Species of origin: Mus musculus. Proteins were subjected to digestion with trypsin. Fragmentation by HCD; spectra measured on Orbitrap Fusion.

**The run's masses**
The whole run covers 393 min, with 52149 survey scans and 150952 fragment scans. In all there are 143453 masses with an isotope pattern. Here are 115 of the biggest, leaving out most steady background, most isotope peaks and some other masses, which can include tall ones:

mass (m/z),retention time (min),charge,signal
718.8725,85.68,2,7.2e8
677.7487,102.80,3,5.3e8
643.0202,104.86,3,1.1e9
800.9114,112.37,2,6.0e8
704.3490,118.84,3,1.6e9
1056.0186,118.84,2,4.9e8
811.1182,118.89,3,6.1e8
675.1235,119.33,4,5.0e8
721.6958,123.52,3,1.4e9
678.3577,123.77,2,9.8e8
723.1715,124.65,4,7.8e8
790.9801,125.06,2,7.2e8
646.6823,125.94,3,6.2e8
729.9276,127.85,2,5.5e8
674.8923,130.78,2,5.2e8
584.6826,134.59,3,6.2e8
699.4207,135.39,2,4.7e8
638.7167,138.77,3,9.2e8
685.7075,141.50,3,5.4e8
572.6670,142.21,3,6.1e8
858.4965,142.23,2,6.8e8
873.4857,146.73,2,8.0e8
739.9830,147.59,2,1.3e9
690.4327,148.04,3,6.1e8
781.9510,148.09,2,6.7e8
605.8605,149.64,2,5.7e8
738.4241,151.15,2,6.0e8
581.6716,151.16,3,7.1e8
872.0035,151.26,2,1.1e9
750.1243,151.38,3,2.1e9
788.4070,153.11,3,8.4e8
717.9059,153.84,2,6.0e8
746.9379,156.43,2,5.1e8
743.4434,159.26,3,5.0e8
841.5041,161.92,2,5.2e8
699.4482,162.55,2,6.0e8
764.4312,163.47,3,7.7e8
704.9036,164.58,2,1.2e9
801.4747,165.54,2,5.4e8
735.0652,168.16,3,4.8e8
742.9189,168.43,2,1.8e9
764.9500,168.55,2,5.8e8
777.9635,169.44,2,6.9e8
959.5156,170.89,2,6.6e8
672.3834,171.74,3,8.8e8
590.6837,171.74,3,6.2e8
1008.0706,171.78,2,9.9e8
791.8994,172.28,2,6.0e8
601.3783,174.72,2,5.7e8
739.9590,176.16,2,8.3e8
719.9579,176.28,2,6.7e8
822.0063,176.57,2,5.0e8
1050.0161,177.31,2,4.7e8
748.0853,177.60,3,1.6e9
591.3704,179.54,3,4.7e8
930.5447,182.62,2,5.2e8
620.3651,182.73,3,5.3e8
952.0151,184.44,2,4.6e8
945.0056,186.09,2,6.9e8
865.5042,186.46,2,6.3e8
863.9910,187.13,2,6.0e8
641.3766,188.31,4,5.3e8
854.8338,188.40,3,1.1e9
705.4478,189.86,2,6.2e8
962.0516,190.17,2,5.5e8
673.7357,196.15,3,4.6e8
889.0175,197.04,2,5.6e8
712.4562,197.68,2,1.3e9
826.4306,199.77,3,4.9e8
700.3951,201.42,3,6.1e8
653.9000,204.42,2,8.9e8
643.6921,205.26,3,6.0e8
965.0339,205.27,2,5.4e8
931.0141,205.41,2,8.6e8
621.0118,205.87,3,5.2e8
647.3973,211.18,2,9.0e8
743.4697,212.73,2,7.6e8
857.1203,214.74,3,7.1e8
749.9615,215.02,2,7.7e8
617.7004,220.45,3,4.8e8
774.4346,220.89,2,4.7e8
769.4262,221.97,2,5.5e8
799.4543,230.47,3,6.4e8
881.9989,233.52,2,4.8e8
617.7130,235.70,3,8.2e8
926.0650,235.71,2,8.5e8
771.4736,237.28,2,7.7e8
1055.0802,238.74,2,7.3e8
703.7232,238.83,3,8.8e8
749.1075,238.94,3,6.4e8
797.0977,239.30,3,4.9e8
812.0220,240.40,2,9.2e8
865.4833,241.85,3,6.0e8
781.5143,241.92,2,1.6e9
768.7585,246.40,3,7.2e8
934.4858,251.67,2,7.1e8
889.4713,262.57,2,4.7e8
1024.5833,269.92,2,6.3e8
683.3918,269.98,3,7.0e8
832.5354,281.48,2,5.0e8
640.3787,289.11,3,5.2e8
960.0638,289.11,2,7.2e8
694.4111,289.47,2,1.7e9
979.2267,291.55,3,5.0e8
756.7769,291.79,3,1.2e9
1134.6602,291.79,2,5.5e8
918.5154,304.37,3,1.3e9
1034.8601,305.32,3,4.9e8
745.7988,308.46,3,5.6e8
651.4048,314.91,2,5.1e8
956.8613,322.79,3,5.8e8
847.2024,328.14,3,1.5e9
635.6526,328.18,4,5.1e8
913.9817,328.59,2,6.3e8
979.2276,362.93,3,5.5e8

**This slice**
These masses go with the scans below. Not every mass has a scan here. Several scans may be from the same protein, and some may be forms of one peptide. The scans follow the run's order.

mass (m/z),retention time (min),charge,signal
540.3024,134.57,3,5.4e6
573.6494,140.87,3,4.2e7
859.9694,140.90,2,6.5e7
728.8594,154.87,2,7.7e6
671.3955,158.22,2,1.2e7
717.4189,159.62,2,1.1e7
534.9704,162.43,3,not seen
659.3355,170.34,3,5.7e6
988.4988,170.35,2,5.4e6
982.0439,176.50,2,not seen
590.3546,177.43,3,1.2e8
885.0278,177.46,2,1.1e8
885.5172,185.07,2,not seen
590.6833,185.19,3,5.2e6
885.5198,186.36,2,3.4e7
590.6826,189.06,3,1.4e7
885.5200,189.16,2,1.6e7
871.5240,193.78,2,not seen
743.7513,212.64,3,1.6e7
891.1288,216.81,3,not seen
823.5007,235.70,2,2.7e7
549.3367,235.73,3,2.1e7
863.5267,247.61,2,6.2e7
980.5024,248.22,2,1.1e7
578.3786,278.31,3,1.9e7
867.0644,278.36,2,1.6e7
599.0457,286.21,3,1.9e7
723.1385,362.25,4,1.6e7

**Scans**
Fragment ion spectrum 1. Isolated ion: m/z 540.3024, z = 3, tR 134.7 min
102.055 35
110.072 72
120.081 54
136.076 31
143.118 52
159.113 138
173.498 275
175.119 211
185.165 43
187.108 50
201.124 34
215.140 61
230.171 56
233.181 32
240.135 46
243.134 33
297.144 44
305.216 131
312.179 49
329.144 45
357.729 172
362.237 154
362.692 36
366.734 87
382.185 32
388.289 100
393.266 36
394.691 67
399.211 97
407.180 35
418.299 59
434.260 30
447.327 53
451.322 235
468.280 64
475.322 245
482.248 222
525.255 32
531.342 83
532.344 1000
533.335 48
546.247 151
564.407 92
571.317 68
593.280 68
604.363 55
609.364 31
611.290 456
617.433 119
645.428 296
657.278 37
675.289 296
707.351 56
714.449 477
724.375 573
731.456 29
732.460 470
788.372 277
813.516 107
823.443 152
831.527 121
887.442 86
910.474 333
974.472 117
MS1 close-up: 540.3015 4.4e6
Top candidate: (tmtpro)-GLGISVLEM(ox)SHR, confident, 99%
Source protein: Phosphoserine aminotransferase (Psat1, Q99K85)
Peaks accounted for:
mz,ion
175.119,y1
312.179,y2
399.211,y3
546.247,y4
675.289,y5
788.372,y6
394.691,y6++
887.442,y7
974.472,y8
362.237,b1
475.322,b2
532.344,b3
645.428,b4
732.460,b5
831.527,b6
382.185,y3-NH3
482.248,y4-CH4SO
611.290,y5-CH4SO
657.278,y5-H2O
329.144,y5-H2O++
724.375,y6-CH4SO
362.692,y6-CH4SO++
823.443,y7-CH4SO
910.474,y8-CH4SO
714.449,b5-H2O
813.516,b6-H2O
447.327,a2
617.433,a4
159.113,internal-SV-CO
187.108,internal-SV
201.124,internal-IS
215.140,internal-LE-CO
243.134,internal-LE
102.055,Imm-E
110.072,Imm-H
305.216,tag ion

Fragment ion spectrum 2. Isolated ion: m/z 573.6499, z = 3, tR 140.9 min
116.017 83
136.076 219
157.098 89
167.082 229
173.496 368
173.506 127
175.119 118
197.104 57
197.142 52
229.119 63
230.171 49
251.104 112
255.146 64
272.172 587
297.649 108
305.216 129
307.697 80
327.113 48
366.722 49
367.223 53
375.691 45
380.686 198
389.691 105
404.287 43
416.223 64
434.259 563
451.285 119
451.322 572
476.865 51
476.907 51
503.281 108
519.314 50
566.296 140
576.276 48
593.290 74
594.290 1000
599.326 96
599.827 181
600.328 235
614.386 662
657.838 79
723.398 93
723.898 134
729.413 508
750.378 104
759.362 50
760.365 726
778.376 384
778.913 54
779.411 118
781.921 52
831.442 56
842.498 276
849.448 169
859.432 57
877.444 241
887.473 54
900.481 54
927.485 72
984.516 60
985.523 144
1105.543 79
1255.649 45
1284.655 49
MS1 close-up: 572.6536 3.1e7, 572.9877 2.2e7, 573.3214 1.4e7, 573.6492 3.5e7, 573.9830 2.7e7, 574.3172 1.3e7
Top candidate: (tmtpro)-EC(cam)PSVLDYK(tmtpro), confident, 99%
Source protein: Phosphoserine aminotransferase (Psat1, Q99K85)
Peaks accounted for:
mz,ion
451.322,y1
614.386,y2
307.697,y2++
729.413,y3
842.498,y4
434.259,b1
594.290,b2
778.376,b4
877.444,b5
576.276,b2-H2O
760.365,b4-H2O
859.432,b5-H2O
566.296,a2
750.378,a4
849.448,a5
229.119,internal-LD
136.076,Imm-Y
305.216,tag ion

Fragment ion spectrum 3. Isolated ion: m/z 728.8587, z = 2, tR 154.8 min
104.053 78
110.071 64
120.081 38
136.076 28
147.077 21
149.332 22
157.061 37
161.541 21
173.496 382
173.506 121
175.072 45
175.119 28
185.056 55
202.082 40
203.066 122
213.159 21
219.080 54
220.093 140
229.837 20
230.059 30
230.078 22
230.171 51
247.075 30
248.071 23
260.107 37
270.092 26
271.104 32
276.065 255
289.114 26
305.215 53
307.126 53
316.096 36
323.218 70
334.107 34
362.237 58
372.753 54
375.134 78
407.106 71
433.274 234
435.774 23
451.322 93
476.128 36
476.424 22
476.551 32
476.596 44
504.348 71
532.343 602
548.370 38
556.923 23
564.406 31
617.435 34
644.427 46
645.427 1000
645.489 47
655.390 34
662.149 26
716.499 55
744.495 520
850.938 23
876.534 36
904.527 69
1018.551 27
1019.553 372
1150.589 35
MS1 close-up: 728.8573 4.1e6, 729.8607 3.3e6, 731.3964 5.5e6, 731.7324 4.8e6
Top candidate: (tmtpro)-GAVLVC(cam)DMSSN, confident, 99%
Source protein: Phosphoserine aminotransferase (Psat1, Q99K85)
Peaks accounted for:
mz,ion
220.093,y2
307.126,y3
362.237,b1
433.274,b2
532.343,b3
645.427,b4
744.495,b5
904.527,b6
1019.553,b7
1150.589,b8
202.082,y2-H2O
203.066,y2-NH3
289.114,y3-H2O
504.348,a3
617.435,a4
716.499,a5
876.534,a6
147.077,internal-SS-CO
157.061,internal-SS-H2O
175.072,internal-SS
213.159,internal-VL
219.080,internal-MS
247.075,internal-DM
248.071,internal-C(cam)D-CO
260.107,internal-VC(cam)
276.065,internal-C(cam)D
316.096,internal-DMS-H2O
334.107,internal-DMS
375.134,internal-VC(cam)D
407.106,internal-C(cam)DM
104.053,Imm-M
305.215,tag ion

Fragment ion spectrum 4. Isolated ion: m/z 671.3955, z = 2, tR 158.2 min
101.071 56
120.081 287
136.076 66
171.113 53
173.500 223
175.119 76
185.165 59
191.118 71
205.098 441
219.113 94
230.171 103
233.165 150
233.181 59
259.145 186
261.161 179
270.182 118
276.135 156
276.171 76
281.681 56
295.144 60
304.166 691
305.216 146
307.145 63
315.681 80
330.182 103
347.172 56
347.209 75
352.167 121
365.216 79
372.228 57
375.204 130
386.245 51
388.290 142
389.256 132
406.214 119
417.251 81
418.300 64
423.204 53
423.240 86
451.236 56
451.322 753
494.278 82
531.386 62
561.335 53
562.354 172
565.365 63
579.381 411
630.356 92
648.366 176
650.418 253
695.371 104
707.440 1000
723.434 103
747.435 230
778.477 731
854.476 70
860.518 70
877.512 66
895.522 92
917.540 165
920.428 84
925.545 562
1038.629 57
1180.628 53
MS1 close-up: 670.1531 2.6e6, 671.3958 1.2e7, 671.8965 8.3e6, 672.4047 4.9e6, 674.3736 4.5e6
Top candidate: FGVIFAGAQK(tmtpro), confident, 99%
Source protein: Phosphoserine aminotransferase (Psat1, Q99K85)
Peaks accounted for:
mz,ion
451.322,y1
579.381,y2
650.418,y3
707.440,y4
778.477,y5
925.545,y6
1038.629,y7
205.098,b2
304.166,b3
417.251,b4
562.354,y2-NH3
276.171,a3
389.256,a4
191.118,internal-FA-CO
219.113,internal-FA
233.165,internal-IF-CO
261.161,internal-IF
270.182,internal-GVI
276.135,internal-FAG
347.172,internal-FAGA
101.071,Imm-Q
120.081,Imm-F
305.216,tag ion

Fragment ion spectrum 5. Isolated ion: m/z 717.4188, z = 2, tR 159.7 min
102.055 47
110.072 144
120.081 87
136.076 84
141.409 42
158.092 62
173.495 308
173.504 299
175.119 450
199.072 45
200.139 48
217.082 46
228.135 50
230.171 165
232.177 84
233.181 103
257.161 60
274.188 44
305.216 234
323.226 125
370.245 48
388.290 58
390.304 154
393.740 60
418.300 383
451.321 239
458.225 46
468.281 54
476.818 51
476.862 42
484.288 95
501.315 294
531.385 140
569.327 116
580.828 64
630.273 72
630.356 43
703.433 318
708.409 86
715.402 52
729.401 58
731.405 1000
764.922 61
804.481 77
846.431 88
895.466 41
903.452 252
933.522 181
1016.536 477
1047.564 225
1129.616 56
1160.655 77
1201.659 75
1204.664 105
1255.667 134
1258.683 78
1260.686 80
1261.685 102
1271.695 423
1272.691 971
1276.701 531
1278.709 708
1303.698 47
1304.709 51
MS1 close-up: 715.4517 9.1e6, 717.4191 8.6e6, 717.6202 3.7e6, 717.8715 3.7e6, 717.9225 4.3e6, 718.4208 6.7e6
Top candidate: (tmtpro)-IIGN(deam)TENLVR, confident, 99%
Source protein: Phosphoserine aminotransferase (Psat1, Q99K85)
Peaks accounted for:
mz,ion
175.119,y1
274.188,y2
501.315,y4
630.356,y5
731.405,y6
846.431,y7
903.452,y8
1016.536,y9
418.300,b1
531.385,b2
703.433,b4
804.481,b5
933.522,b6
1047.564,b7
1160.655,b8
158.092,y1-NH3
257.161,y2-NH3
370.245,y3-NH3
484.288,y4-NH3
390.304,a1
708.409,precursor-H2O++
199.072,internal-N(deam)T-H2O
200.139,internal-NL-CO
217.082,internal-N(deam)T
228.135,internal-NL
458.225,internal-TENL
102.055,Imm-E
305.216,tag ion

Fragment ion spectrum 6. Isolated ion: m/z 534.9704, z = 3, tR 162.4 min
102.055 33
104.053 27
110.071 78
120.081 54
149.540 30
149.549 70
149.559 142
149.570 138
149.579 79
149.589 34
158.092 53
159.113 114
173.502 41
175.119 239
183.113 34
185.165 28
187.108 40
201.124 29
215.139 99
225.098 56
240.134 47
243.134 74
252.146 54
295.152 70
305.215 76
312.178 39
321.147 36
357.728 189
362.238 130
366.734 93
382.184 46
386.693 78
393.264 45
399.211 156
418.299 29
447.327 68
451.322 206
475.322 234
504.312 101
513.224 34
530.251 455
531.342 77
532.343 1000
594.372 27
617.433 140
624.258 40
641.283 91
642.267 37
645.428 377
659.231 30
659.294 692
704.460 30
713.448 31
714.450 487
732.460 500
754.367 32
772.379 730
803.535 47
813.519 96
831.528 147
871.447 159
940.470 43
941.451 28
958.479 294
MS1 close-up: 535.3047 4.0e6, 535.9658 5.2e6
Compared with scan 1, this peptide measures about 16.00 Da lighter. Shared peaks include scan 1's b2, b3, b4, b5, b6, y1, y2 and y3. Moved by the same mass, divided by the ion's charge: that scan's y4 to 530.251, y5 to 659.294, y6 to 772.379, y6++ to 386.693, y7 to 871.447.
Top candidate: (tmtpro)-GLGISVLEMSHR, confident, 99%
Source protein: Phosphoserine aminotransferase (Psat1, Q99K85)
Peaks accounted for:
mz,ion
175.119,y1
312.178,y2
399.211,y3
530.251,y4
659.294,y5
772.379,y6
386.693,y6++
871.447,y7
958.479,y8
362.238,b1
475.322,b2
532.343,b3
645.428,b4
732.460,b5
831.528,b6
158.092,y1-NH3
295.152,y2-NH3
382.184,y3-NH3
513.224,y4-NH3
641.283,y5-H2O
642.267,y5-NH3
321.147,y5-H2O++
754.367,y6-H2O
940.470,y8-H2O
941.451,y8-NH3
714.450,b5-H2O
813.519,b6-H2O
447.327,a2
617.433,a4
704.460,a5
803.535,a6
159.113,internal-SV-CO
183.113,internal-IS-H2O
187.108,internal-SV
201.124,internal-IS
215.139,internal-LE-CO
225.098,internal-SH
243.134,internal-LE
102.055,Imm-E
104.053,Imm-M
110.071,Imm-H
305.215,tag ion

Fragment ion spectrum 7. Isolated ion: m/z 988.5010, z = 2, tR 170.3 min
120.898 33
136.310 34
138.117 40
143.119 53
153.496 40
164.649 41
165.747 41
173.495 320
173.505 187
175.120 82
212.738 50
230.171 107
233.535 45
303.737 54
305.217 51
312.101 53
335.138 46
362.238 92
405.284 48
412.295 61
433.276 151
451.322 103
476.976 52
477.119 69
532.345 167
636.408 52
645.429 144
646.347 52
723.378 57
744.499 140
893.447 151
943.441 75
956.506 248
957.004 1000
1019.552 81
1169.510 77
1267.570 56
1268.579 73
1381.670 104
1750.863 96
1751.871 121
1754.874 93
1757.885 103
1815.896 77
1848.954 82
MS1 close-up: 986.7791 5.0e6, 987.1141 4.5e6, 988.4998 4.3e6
Relative to scan 3, this peptide measures about 519.28 Da heavier. Recurring here: scan 3's b1, b2, b3, b4, b5 and b7.
Top candidate: (tmtpro)-GAVLVC(cam)DM(ox)SSNFLSR, confident, 99%
Source protein: Phosphoserine aminotransferase (Psat1, Q99K85)
Peaks accounted for:
mz,ion
175.120,y1
723.378,y6
362.238,b1
433.276,b2
532.345,b3
645.429,b4
744.499,b5
1019.552,b7
893.447,y8-CH4SO
405.284,a2
956.506,precursor-CH4SO++
305.217,tag ion

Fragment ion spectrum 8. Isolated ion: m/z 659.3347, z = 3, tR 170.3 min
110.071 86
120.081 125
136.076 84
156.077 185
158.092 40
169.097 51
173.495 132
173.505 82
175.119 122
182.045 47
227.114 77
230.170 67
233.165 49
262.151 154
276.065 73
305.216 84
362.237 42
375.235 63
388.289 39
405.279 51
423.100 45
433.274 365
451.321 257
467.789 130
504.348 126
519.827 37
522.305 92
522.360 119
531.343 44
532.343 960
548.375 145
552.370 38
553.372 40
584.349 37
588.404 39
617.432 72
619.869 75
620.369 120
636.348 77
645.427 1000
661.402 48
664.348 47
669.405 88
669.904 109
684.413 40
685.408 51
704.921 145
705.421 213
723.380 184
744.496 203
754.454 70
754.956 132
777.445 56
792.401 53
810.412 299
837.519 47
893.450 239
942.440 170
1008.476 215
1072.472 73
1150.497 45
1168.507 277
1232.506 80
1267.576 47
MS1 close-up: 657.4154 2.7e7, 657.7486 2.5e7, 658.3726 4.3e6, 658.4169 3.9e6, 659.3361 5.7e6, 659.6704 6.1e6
The same neutral mass as scan 7, at another charge and at about the same time. Shared peaks include that scan's b1, b2, b3, b4, b5, y1 and y6.
Top candidate: (tmtpro)-GAVLVC(cam)DM(ox)SSNFLSR, confident, 99%
Source protein: Phosphoserine aminotransferase (Psat1, Q99K85)
Peaks accounted for:
mz,ion
175.119,y1
262.151,y2
375.235,y3
522.305,y4
636.348,y5
723.380,y6
810.412,y7
1072.472,y9
1232.506,y10
362.237,b1
433.274,b2
532.343,b3
645.427,b4
744.496,b5
158.092,y1-NH3
792.401,y7-H2O
893.450,y8-CH4SO
1008.476,y9-CH4SO
1168.507,y10-CH4SO
1267.576,y11-CH4SO
405.279,a2
504.348,a3
617.432,a4
276.065,internal-C(cam)D
423.100,internal-C(cam)DM(ox)
120.081,Imm-F
305.216,tag ion

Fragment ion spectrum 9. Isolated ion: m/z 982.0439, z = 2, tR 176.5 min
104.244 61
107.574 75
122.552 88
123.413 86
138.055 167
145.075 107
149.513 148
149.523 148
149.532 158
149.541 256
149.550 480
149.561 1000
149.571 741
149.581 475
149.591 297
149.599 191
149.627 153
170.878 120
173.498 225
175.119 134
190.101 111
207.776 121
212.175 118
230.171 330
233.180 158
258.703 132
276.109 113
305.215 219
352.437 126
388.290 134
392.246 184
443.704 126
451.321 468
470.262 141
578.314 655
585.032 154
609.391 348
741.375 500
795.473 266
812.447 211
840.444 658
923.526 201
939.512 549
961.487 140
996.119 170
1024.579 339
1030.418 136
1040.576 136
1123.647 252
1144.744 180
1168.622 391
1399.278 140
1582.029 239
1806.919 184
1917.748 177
Top candidate: (tmtpro)-SADYVVTGAWSAK(tmtpro), confident, 99%
Source protein: Phosphoserine aminotransferase (Psat1, Q99K85)
Peaks accounted for:
mz,ion
451.321,y1
609.391,y3
795.473,y4
923.526,y6
1024.579,y7
1123.647,y8
392.246,b1
578.314,b3
741.375,b4
840.444,b5
939.512,b6
1168.622,b9
812.447,a5
305.215,tag ion

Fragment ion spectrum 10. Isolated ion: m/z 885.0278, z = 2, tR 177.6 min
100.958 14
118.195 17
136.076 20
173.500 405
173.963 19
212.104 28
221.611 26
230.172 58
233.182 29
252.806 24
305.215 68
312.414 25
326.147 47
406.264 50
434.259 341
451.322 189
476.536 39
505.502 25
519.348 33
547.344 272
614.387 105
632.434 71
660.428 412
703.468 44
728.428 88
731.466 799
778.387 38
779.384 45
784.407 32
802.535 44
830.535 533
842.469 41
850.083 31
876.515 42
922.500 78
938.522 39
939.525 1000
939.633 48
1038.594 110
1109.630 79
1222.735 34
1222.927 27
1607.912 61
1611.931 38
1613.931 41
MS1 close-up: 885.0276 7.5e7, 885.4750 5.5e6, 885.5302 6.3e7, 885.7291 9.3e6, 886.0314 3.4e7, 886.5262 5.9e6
Top candidate: (tmtpro)-ELLAVPNNYK(tmtpro), confident, 99%
Source protein: Phosphoserine aminotransferase (Psat1, Q99K85)
Peaks accounted for:
mz,ion
451.322,y1
614.387,y2
728.428,y3
842.469,y4
939.525,y5
1038.594,y6
1109.630,y7
434.259,b1
547.344,b2
660.428,b3
731.466,b4
830.535,b5
922.500,y5-NH3
406.264,a1
519.348,a2
632.434,a3
703.468,a4
802.535,a5
876.515,precursor-NH3++
212.104,internal-PN
326.147,internal-PNN
136.076,Imm-Y
305.215,tag ion

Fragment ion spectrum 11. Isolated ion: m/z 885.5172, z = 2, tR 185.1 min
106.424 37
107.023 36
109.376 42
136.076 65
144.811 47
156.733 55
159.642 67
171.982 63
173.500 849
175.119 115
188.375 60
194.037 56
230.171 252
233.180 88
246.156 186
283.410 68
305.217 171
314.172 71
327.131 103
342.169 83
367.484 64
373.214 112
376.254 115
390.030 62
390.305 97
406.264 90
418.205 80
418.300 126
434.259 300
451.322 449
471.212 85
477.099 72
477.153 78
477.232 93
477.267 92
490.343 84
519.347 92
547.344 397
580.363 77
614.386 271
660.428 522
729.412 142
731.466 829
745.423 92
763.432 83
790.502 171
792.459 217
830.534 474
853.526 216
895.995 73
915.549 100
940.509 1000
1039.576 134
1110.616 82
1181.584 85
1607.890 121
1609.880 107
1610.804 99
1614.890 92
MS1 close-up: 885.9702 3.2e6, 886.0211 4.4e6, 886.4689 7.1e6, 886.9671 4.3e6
Compared with scan 10, this peptide measures about 0.98 Da heavier. The peaks in common include that scan's b1, b2, b3, b4, b5, y1 and y2. Moved by the same mass: scan 10's y3 to 729.412, y5 to 940.509, y6 to 1039.576, y7 to 1110.616.
Top candidate: (tmtpro)-ELLAVPNN(deam)YK(tmtpro), probable, 95%
Source protein: Phosphoserine aminotransferase (Psat1, Q99K85)
Peaks accounted for:
mz,ion
451.322,y1
614.386,y2
729.412,y3
940.509,y5
1039.576,y6
1110.616,y7
434.259,b1
547.344,b2
660.428,b3
731.466,b4
830.534,b5
406.264,a1
519.347,a2
327.131,internal-PNN(deam)
136.076,Imm-Y
305.217,tag ion

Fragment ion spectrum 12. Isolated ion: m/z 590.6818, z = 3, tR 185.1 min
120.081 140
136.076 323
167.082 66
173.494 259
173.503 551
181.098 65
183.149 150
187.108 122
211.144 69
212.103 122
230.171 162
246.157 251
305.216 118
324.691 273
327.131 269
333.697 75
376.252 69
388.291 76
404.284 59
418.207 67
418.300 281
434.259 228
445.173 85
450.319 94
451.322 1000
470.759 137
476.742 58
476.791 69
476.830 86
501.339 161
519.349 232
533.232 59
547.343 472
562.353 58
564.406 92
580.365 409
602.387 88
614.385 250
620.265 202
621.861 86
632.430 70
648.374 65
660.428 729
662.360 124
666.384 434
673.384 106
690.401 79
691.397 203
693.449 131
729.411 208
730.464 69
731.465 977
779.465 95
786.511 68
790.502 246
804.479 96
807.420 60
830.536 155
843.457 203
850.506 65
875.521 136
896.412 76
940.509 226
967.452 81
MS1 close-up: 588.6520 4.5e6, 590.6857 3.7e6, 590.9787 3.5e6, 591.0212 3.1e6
The same neutral mass as scan 11, at another charge and at about the same time. Shared peaks include that scan's b2, b3, b4, b5, y1, y2, y3 and y5.
Top candidate: (tmtpro)-ELLAVPNN(deam)YK(tmtpro), probable, 90%; else (tmtpro)-ELLAVPN(deam)NYK(tmtpro), unlikely, 5%
Positional isomers that this scan does not fully resolve.
Source protein: Phosphoserine aminotransferase (Psat1, Q99K85)
Peaks accounted for (best match):
mz,ion
451.322,y1
614.385,y2
729.411,y3
843.457,y4
940.509,y5
470.759,y5++
434.259,b1
547.343,b2
660.428,b3
731.465,b4
830.536,b5
519.349,a2
632.430,a3
212.103,internal-PN
327.131,internal-PNN(deam)
136.076,Imm-Y
305.216,tag ion

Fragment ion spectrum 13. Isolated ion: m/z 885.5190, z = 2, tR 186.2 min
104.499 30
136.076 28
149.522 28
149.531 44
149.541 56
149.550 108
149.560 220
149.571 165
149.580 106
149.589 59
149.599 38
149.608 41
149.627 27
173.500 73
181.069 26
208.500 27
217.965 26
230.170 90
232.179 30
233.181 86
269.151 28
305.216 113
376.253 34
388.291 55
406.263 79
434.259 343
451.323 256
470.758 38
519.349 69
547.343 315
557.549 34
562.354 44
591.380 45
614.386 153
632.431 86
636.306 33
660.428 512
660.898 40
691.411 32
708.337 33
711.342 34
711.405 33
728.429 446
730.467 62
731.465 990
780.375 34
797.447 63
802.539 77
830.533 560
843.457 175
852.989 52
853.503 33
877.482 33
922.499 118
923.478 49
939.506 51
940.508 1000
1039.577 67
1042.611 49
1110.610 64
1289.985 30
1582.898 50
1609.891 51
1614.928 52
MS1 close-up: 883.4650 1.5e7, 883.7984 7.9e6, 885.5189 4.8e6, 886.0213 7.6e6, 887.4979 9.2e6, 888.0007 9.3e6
The same neutral mass as scan 12, in a different charge state. A modification may sit on another residue here, which would move the fragments between the two sites. The peaks in common include scan 12's b3, b4, b5, y1, y2, y4, y5 and y5++.
Top candidate: (tmtpro)-ELLAVPN(deam)NYK(tmtpro), confident, 99%
Source protein: Phosphoserine aminotransferase (Psat1, Q99K85)
Peaks accounted for:
mz,ion
451.323,y1
614.386,y2
728.429,y3
843.457,y4
940.508,y5
470.758,y5++
1039.577,y6
1110.610,y7
434.259,b1
547.343,b2
660.428,b3
731.465,b4
830.533,b5
1042.611,b7
711.405,y3-NH3
923.478,y5-NH3
406.263,a1
519.349,a2
632.431,a3
802.539,a5
136.076,Imm-Y
305.216,tag ion

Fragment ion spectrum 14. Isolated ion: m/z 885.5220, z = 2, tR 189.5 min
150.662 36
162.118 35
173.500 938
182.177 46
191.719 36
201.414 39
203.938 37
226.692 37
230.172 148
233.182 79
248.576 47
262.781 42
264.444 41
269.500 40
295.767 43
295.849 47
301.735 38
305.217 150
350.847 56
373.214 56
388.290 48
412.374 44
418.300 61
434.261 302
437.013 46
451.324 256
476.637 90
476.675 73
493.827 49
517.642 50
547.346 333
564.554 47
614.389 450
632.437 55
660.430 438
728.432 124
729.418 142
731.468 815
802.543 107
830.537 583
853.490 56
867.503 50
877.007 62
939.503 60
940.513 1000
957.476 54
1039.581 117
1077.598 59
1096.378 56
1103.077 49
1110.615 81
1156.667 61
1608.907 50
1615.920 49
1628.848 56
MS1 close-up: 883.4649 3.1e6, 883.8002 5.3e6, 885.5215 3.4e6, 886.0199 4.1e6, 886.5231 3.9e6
Same neutral mass as scan 12, at another charge, but 4 min later. Recurring here: that scan's b2, b3, b4, b5, y1, y2, y3 and y5.
Top candidate: (tmtpro)-ELLAVPNN(deam)YK(tmtpro), likely, 70%; else (tmtpro)-ELLAVPN(deam)NYK(tmtpro), unlikely, 30%
Positional isomers that this scan does not fully resolve.
Source protein: Phosphoserine aminotransferase (Psat1, Q99K85)
Peaks accounted for (best match):
mz,ion
451.324,y1
614.389,y2
729.418,y3
940.513,y5
1039.581,y6
1110.615,y7
434.261,b1
547.346,b2
660.430,b3
731.468,b4
830.537,b5
1156.667,b8
632.437,a3
802.543,a5
877.007,precursor-NH3++
305.217,tag ion

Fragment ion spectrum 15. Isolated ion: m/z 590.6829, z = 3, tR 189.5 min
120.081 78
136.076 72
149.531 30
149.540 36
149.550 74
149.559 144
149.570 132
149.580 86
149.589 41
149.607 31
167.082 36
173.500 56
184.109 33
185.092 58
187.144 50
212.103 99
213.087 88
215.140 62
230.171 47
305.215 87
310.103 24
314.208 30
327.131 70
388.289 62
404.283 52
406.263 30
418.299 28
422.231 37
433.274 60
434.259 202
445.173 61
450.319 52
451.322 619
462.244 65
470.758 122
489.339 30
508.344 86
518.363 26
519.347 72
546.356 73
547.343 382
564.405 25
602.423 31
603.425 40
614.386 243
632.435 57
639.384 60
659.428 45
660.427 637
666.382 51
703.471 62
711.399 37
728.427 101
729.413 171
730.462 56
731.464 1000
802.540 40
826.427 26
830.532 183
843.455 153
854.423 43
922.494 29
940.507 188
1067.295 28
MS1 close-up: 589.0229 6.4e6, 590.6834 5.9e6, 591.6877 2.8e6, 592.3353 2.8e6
The same precursor as scan 12, but 4 min later. A modification may sit on another residue here, which would move the fragments between the two sites. Recurring here: scan 12's b3, b4, b5, y1, y2, y4, y5 and y5++.
Top candidate: (tmtpro)-ELLAVPN(deam)NYK(tmtpro), likely, 70%; else (tmtpro)-ELLAVPNN(deam)YK(tmtpro), unlikely, 30%
Positional isomers that this scan does not fully resolve.
Source protein: Phosphoserine aminotransferase (Psat1, Q99K85)
Peaks accounted for (best match):
mz,ion
451.322,y1
614.386,y2
728.427,y3
843.455,y4
422.231,y4++
940.507,y5
470.758,y5++
434.259,b1
547.343,b2
660.427,b3
731.464,b4
830.532,b5
711.399,y3-NH3
826.427,y4-NH3
462.244,y5-NH3++
406.263,a1
519.347,a2
632.435,a3
703.471,a4
802.540,a5
185.092,internal-PN(deam)-CO
213.087,internal-PN(deam)
327.131,internal-PN(deam)N
136.076,Imm-Y
305.215,tag ion

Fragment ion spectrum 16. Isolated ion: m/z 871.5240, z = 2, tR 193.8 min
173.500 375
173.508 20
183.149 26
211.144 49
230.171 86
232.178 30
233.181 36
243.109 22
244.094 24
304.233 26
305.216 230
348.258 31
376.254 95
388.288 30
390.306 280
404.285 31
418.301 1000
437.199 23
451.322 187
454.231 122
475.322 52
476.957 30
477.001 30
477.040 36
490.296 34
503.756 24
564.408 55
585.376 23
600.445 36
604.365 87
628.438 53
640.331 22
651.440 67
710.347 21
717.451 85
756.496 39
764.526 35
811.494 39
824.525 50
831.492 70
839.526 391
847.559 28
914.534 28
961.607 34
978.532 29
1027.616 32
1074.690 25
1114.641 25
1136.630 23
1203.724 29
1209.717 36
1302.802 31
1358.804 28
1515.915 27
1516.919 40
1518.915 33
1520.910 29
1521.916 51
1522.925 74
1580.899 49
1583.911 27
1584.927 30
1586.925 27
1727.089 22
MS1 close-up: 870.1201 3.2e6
Top candidate: (tmtpro)-AVELNM(ox)ISLK(tmtpro), confident, 99%
Source protein: Phosphoserine aminotransferase (Psat1, Q99K85)
Peaks accounted for:
mz,ion
451.322,y1
564.408,y2
651.440,y3
764.526,y4
376.254,b1
475.322,b2
604.365,b3
717.451,b4
831.492,b5
978.532,b6
847.559,y5-CH4SO
961.607,y6-CH4SO
1074.690,y7-CH4SO
1302.802,y9-CH4SO
914.534,b6-CH4SO
1027.616,b7-CH4SO
348.258,a1
839.526,precursor-CH4SO++
305.216,tag ion

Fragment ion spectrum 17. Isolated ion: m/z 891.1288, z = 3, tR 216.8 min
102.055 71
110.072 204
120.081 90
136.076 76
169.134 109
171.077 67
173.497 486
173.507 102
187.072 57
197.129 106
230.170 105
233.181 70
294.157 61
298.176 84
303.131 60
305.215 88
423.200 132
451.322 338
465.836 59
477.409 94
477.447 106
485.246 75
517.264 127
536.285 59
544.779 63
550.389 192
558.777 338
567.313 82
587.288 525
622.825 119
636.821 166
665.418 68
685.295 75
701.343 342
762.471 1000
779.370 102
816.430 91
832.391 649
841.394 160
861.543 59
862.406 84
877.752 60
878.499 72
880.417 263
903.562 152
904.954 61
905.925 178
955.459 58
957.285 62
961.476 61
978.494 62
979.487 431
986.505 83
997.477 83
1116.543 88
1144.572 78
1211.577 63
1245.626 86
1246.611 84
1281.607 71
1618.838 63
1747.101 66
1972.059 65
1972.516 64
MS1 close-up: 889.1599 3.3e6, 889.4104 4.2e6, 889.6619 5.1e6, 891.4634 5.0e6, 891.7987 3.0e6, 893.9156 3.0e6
Top candidate: (tmtpro)-C(cam)ANETVHGVEFDFVPDVK(tmtpro), confident, 99%
Source protein: Phosphoserine aminotransferase (Psat1, Q99K85)
Peaks accounted for:
mz,ion
451.322,y1
550.389,y2
665.418,y3
762.471,y4
861.543,y5
536.285,b2
779.370,b4
880.417,b5
979.487,b6
1116.543,b7
558.777,b7++
587.288,b8++
636.821,b9++
701.343,b10++
832.391,b12++
905.925,b13++
955.459,b14++
862.406,b5-H2O
961.476,b6-H2O
169.134,internal-VP-CO
197.129,internal-VP
294.157,internal-VHG
423.200,internal-HGVE
102.055,Imm-E
110.072,Imm-H
120.081,Imm-F
305.215,tag ion

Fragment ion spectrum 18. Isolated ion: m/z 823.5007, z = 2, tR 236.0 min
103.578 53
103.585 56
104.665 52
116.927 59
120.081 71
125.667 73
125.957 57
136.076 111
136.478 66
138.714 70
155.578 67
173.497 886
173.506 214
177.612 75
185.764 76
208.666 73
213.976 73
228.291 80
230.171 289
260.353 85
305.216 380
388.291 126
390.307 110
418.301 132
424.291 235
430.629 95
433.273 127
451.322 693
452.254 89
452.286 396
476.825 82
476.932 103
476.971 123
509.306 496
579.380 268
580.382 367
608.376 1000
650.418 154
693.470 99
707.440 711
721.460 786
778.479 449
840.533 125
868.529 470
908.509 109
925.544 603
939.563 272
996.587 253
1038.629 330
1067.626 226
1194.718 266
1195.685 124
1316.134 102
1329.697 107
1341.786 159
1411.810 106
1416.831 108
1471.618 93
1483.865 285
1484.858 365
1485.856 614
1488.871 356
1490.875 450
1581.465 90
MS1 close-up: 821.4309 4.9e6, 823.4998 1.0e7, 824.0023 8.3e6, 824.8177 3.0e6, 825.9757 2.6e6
Relative to scan 4, this peptide measures about 304.21 Da heavier. Recurring here: that scan's y1, y2, y3, y4, y5, y6 and y7. Moved by the same mass: that scan's b2 to 509.306, b3 to 608.376, b4 to 721.460.
Top candidate: (tmtpro)-FGVIFAGAQK(tmtpro), confident, 99%
Source protein: Phosphoserine aminotransferase (Psat1, Q99K85)
Peaks accounted for:
mz,ion
451.322,y1
579.380,y2
650.418,y3
707.440,y4
778.479,y5
925.544,y6
1038.629,y7
1194.718,y9
452.286,b1
509.306,b2
608.376,b3
721.460,b4
868.529,b5
939.563,b6
996.587,b7
1067.626,b8
1195.685,b9
424.291,a1
580.382,a3
693.470,a4
840.533,a5
120.081,Imm-F
305.216,tag ion

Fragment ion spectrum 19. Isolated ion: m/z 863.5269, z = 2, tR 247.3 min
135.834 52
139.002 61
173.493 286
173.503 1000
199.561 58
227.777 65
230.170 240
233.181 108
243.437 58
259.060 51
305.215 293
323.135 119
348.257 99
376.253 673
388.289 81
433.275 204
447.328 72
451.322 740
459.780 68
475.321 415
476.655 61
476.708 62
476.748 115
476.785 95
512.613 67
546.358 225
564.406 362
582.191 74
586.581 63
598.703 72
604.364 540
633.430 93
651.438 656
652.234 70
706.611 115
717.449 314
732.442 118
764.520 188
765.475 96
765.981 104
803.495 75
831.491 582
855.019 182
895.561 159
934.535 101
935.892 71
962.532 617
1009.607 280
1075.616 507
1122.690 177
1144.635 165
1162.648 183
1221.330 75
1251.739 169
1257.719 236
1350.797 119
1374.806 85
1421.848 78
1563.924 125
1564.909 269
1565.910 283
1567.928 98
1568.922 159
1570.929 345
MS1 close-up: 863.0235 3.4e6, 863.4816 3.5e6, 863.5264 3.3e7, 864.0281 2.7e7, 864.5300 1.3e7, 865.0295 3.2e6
Compared with scan 16, this peptide measures about 15.99 Da lighter. Shared peaks include that scan's b2, b3, b4, b5, y1, y2, y3 and y4. Moved by the same mass: that scan's b6 to 962.532.
Top candidate: (tmtpro)-AVELNMISLK(tmtpro), confident, 99%
Source protein: Phosphoserine aminotransferase (Psat1, Q99K85)
Peaks accounted for:
mz,ion
451.322,y1
564.406,y2
651.438,y3
764.520,y4
895.561,y5
1009.607,y6
1122.690,y7
1251.739,y8
1350.797,y9
376.253,b1
475.321,b2
604.364,b3
717.449,b4
831.491,b5
962.532,b6
1075.616,b7
1162.648,b8
633.430,y3-H2O
1144.635,b8-H2O
1257.719,b9-H2O
348.257,a1
447.328,a2
803.495,a5
934.535,a6
855.019,precursor-NH3++
305.215,tag ion

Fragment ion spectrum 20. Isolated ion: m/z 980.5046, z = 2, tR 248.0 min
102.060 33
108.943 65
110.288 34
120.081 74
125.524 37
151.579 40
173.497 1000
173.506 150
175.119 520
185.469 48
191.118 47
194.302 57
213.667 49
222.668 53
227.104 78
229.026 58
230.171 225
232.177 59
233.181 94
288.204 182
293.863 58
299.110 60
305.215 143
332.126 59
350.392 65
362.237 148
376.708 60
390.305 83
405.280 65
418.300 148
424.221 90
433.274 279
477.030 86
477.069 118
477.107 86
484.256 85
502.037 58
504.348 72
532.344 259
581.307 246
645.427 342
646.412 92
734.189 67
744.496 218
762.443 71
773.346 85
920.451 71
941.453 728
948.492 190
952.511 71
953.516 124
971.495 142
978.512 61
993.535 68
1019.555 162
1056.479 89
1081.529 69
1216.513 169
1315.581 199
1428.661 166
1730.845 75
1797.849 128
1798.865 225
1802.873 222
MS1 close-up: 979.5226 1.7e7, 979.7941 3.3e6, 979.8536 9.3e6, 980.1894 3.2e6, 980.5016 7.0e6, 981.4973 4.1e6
Relative to scan 8, the neutral mass is about 15.99 Da lighter. The peaks in common include that scan's b1, b2, b3, b4, b5 and y1. Moved by the same mass: scan 8's y9 to 1056.479, y10 to 1216.513.
Top candidate: (tmtpro)-GAVLVC(cam)DMSSNFLSR, confident, 98%
Source protein: Phosphoserine aminotransferase (Psat1, Q99K85)
Peaks accounted for:
mz,ion
175.119,y1
941.453,y8
1056.479,y9
1216.513,y10
1315.581,y11
1428.661,y12
362.237,b1
433.274,b2
532.344,b3
645.427,b4
744.496,b5
1019.555,b7
405.280,a2
504.348,a3
971.495,precursor-H2O++
120.081,Imm-F
305.215,tag ion

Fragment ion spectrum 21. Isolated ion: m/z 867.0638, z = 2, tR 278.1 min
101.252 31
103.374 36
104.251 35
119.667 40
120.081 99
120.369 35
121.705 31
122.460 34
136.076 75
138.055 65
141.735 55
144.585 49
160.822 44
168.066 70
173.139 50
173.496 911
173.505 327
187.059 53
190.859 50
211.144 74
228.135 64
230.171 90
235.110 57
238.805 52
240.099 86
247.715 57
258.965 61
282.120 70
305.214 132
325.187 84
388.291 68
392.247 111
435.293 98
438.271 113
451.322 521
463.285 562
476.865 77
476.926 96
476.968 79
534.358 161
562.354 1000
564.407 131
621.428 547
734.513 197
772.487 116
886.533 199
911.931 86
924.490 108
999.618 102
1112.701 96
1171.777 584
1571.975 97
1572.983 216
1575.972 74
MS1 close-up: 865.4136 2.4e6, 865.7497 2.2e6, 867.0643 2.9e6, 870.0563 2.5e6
Top candidate: (tmtpro)-SAVPLNLIGLK(tmtpro), confident, 99%
Source protein: Phosphoserine aminotransferase (Psat1, Q99K85)
Peaks accounted for:
mz,ion
451.322,y1
564.407,y2
621.428,y3
734.513,y4
1171.777,y8
392.247,b1
463.285,b2
562.354,b3
772.487,b5
886.533,b6
999.618,b7
1112.701,b8
435.293,a2
534.358,a3
211.144,internal-PL
228.135,internal-LN
325.187,internal-PLN
438.271,internal-PLNL
305.214,tag ion

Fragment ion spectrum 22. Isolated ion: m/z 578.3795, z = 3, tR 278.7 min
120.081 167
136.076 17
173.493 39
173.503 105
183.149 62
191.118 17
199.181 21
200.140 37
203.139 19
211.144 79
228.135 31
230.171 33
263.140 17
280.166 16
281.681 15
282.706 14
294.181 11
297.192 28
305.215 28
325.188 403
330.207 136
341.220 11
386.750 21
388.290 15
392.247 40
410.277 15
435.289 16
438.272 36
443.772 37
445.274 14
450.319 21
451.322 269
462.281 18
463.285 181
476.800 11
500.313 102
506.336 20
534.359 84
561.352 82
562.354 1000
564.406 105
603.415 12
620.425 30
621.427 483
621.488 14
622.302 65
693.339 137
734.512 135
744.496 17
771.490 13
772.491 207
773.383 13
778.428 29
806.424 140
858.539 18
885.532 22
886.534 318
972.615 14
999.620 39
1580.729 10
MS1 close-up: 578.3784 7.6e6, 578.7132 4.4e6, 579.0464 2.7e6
The same neutral mass as scan 21, in a different charge state. Shared peaks include scan 21's b3, b5, b6, b7, y1, y2, y3 and y4.
Top candidate: (tmtpro)-SAVPLNLIGLK(tmtpro), confident, 99%
Source protein: Phosphoserine aminotransferase (Psat1, Q99K85)
Peaks accounted for:
mz,ion
451.322,y1
564.406,y2
282.706,y2++
621.427,y3
734.512,y4
392.247,b1
463.285,b2
562.354,b3
772.491,b5
886.534,b6
999.620,b7
603.415,y3-H2O
445.274,b2-H2O
435.289,a2
534.359,a3
744.496,a5
858.539,a6
183.149,internal-PL-CO
200.140,internal-LN-CO
211.144,internal-PL
228.135,internal-LN
325.188,internal-PLN
341.220,internal-LNL
438.272,internal-PLNL
305.215,tag ion

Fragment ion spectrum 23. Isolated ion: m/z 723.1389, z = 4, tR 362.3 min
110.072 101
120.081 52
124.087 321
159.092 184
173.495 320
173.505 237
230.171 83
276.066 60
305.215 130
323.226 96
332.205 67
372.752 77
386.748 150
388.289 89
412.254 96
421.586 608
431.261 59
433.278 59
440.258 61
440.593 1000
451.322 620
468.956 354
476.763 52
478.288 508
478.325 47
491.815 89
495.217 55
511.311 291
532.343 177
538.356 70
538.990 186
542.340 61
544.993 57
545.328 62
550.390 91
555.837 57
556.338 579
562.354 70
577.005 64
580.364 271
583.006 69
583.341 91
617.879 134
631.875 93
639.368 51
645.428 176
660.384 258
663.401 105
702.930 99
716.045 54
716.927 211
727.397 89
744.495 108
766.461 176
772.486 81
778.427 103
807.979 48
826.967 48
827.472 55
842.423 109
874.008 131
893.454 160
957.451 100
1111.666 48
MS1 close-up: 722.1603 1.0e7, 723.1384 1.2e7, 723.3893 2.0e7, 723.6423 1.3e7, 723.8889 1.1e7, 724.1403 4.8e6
Against scan 20, the neutral mass is about 929.53 Da heavier. Recurring here: scan 20's b2, b3, b4 and b5.
Top candidate: (tmtpro)-GAVLVC(cam)DMSSNFLSRPVDVSK(tmtpro), probable, 90%
Source protein: Phosphoserine aminotransferase (Psat1, Q99K85)
Peaks accounted for:
mz,ion
451.322,y1
538.356,y2
826.967,y12++
433.278,b2
532.343,b3
645.428,b4
744.495,b5
120.081,Imm-F
305.215,tag ion
827.472,y12++ isotope

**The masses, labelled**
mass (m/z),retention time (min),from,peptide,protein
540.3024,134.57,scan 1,(tmtpro)-GLGISVLEM(ox)SHR,Psat1
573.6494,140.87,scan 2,(tmtpro)-EC(cam)PSVLDYK(tmtpro),Psat1
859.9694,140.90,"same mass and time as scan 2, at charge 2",(tmtpro)-EC(cam)PSVLDYK(tmtpro),Psat1
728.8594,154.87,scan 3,(tmtpro)-GAVLVC(cam)DMSSN,Psat1
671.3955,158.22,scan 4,FGVIFAGAQK(tmtpro),Psat1
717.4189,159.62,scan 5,(tmtpro)-IIGN(deam)TENLVR,Psat1
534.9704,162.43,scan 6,(tmtpro)-GLGISVLEMSHR,Psat1
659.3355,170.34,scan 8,(tmtpro)-GAVLVC(cam)DM(ox)SSNFLSR,Psat1
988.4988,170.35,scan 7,(tmtpro)-GAVLVC(cam)DM(ox)SSNFLSR,Psat1
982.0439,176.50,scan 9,(tmtpro)-SADYVVTGAWSAK(tmtpro),Psat1
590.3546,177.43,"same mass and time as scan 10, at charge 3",(tmtpro)-ELLAVPNNYK(tmtpro),Psat1
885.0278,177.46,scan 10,(tmtpro)-ELLAVPNNYK(tmtpro),Psat1
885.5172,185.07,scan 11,(tmtpro)-ELLAVPNN(deam)YK(tmtpro),Psat1
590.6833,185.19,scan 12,(tmtpro)-ELLAVPNN(deam)YK(tmtpro) (site uncertain),Psat1
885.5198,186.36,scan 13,(tmtpro)-ELLAVPN(deam)NYK(tmtpro),Psat1
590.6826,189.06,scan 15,(tmtpro)-ELLAVPN(deam)NYK(tmtpro) (site uncertain),Psat1
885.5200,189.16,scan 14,(tmtpro)-ELLAVPNN(deam)YK(tmtpro) (site uncertain),Psat1
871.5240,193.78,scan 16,(tmtpro)-AVELNM(ox)ISLK(tmtpro),Psat1
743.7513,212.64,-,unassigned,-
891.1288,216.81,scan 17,(tmtpro)-C(cam)ANETVHGVEFDFVPDVK(tmtpro),Psat1
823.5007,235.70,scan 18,(tmtpro)-FGVIFAGAQK(tmtpro),Psat1
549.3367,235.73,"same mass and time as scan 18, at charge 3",(tmtpro)-FGVIFAGAQK(tmtpro),Psat1
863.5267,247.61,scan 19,(tmtpro)-AVELNMISLK(tmtpro),Psat1
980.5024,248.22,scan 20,(tmtpro)-GAVLVC(cam)DMSSNFLSR,Psat1
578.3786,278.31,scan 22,(tmtpro)-SAVPLNLIGLK(tmtpro),Psat1
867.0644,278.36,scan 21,(tmtpro)-SAVPLNLIGLK(tmtpro),Psat1
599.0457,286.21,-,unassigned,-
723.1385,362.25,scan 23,(tmtpro)-GAVLVC(cam)DMSSNFLSRPVDVSK(tmtpro),Psat1

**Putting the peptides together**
- Scans 1, 2, 3, 4, 5, 6, 7, 8, 9, 10, 11, 12, 13, 14, 15, 16, 17, 18, 19, 20, 21, 22 and 23: 12 peptides of Phosphoserine aminotransferase (Psat1, Q99K85). These scans cover residues 34-45, 52-71, 84-94, 98-110, 152-200, 223-231 and 324-333 of its 370 residues.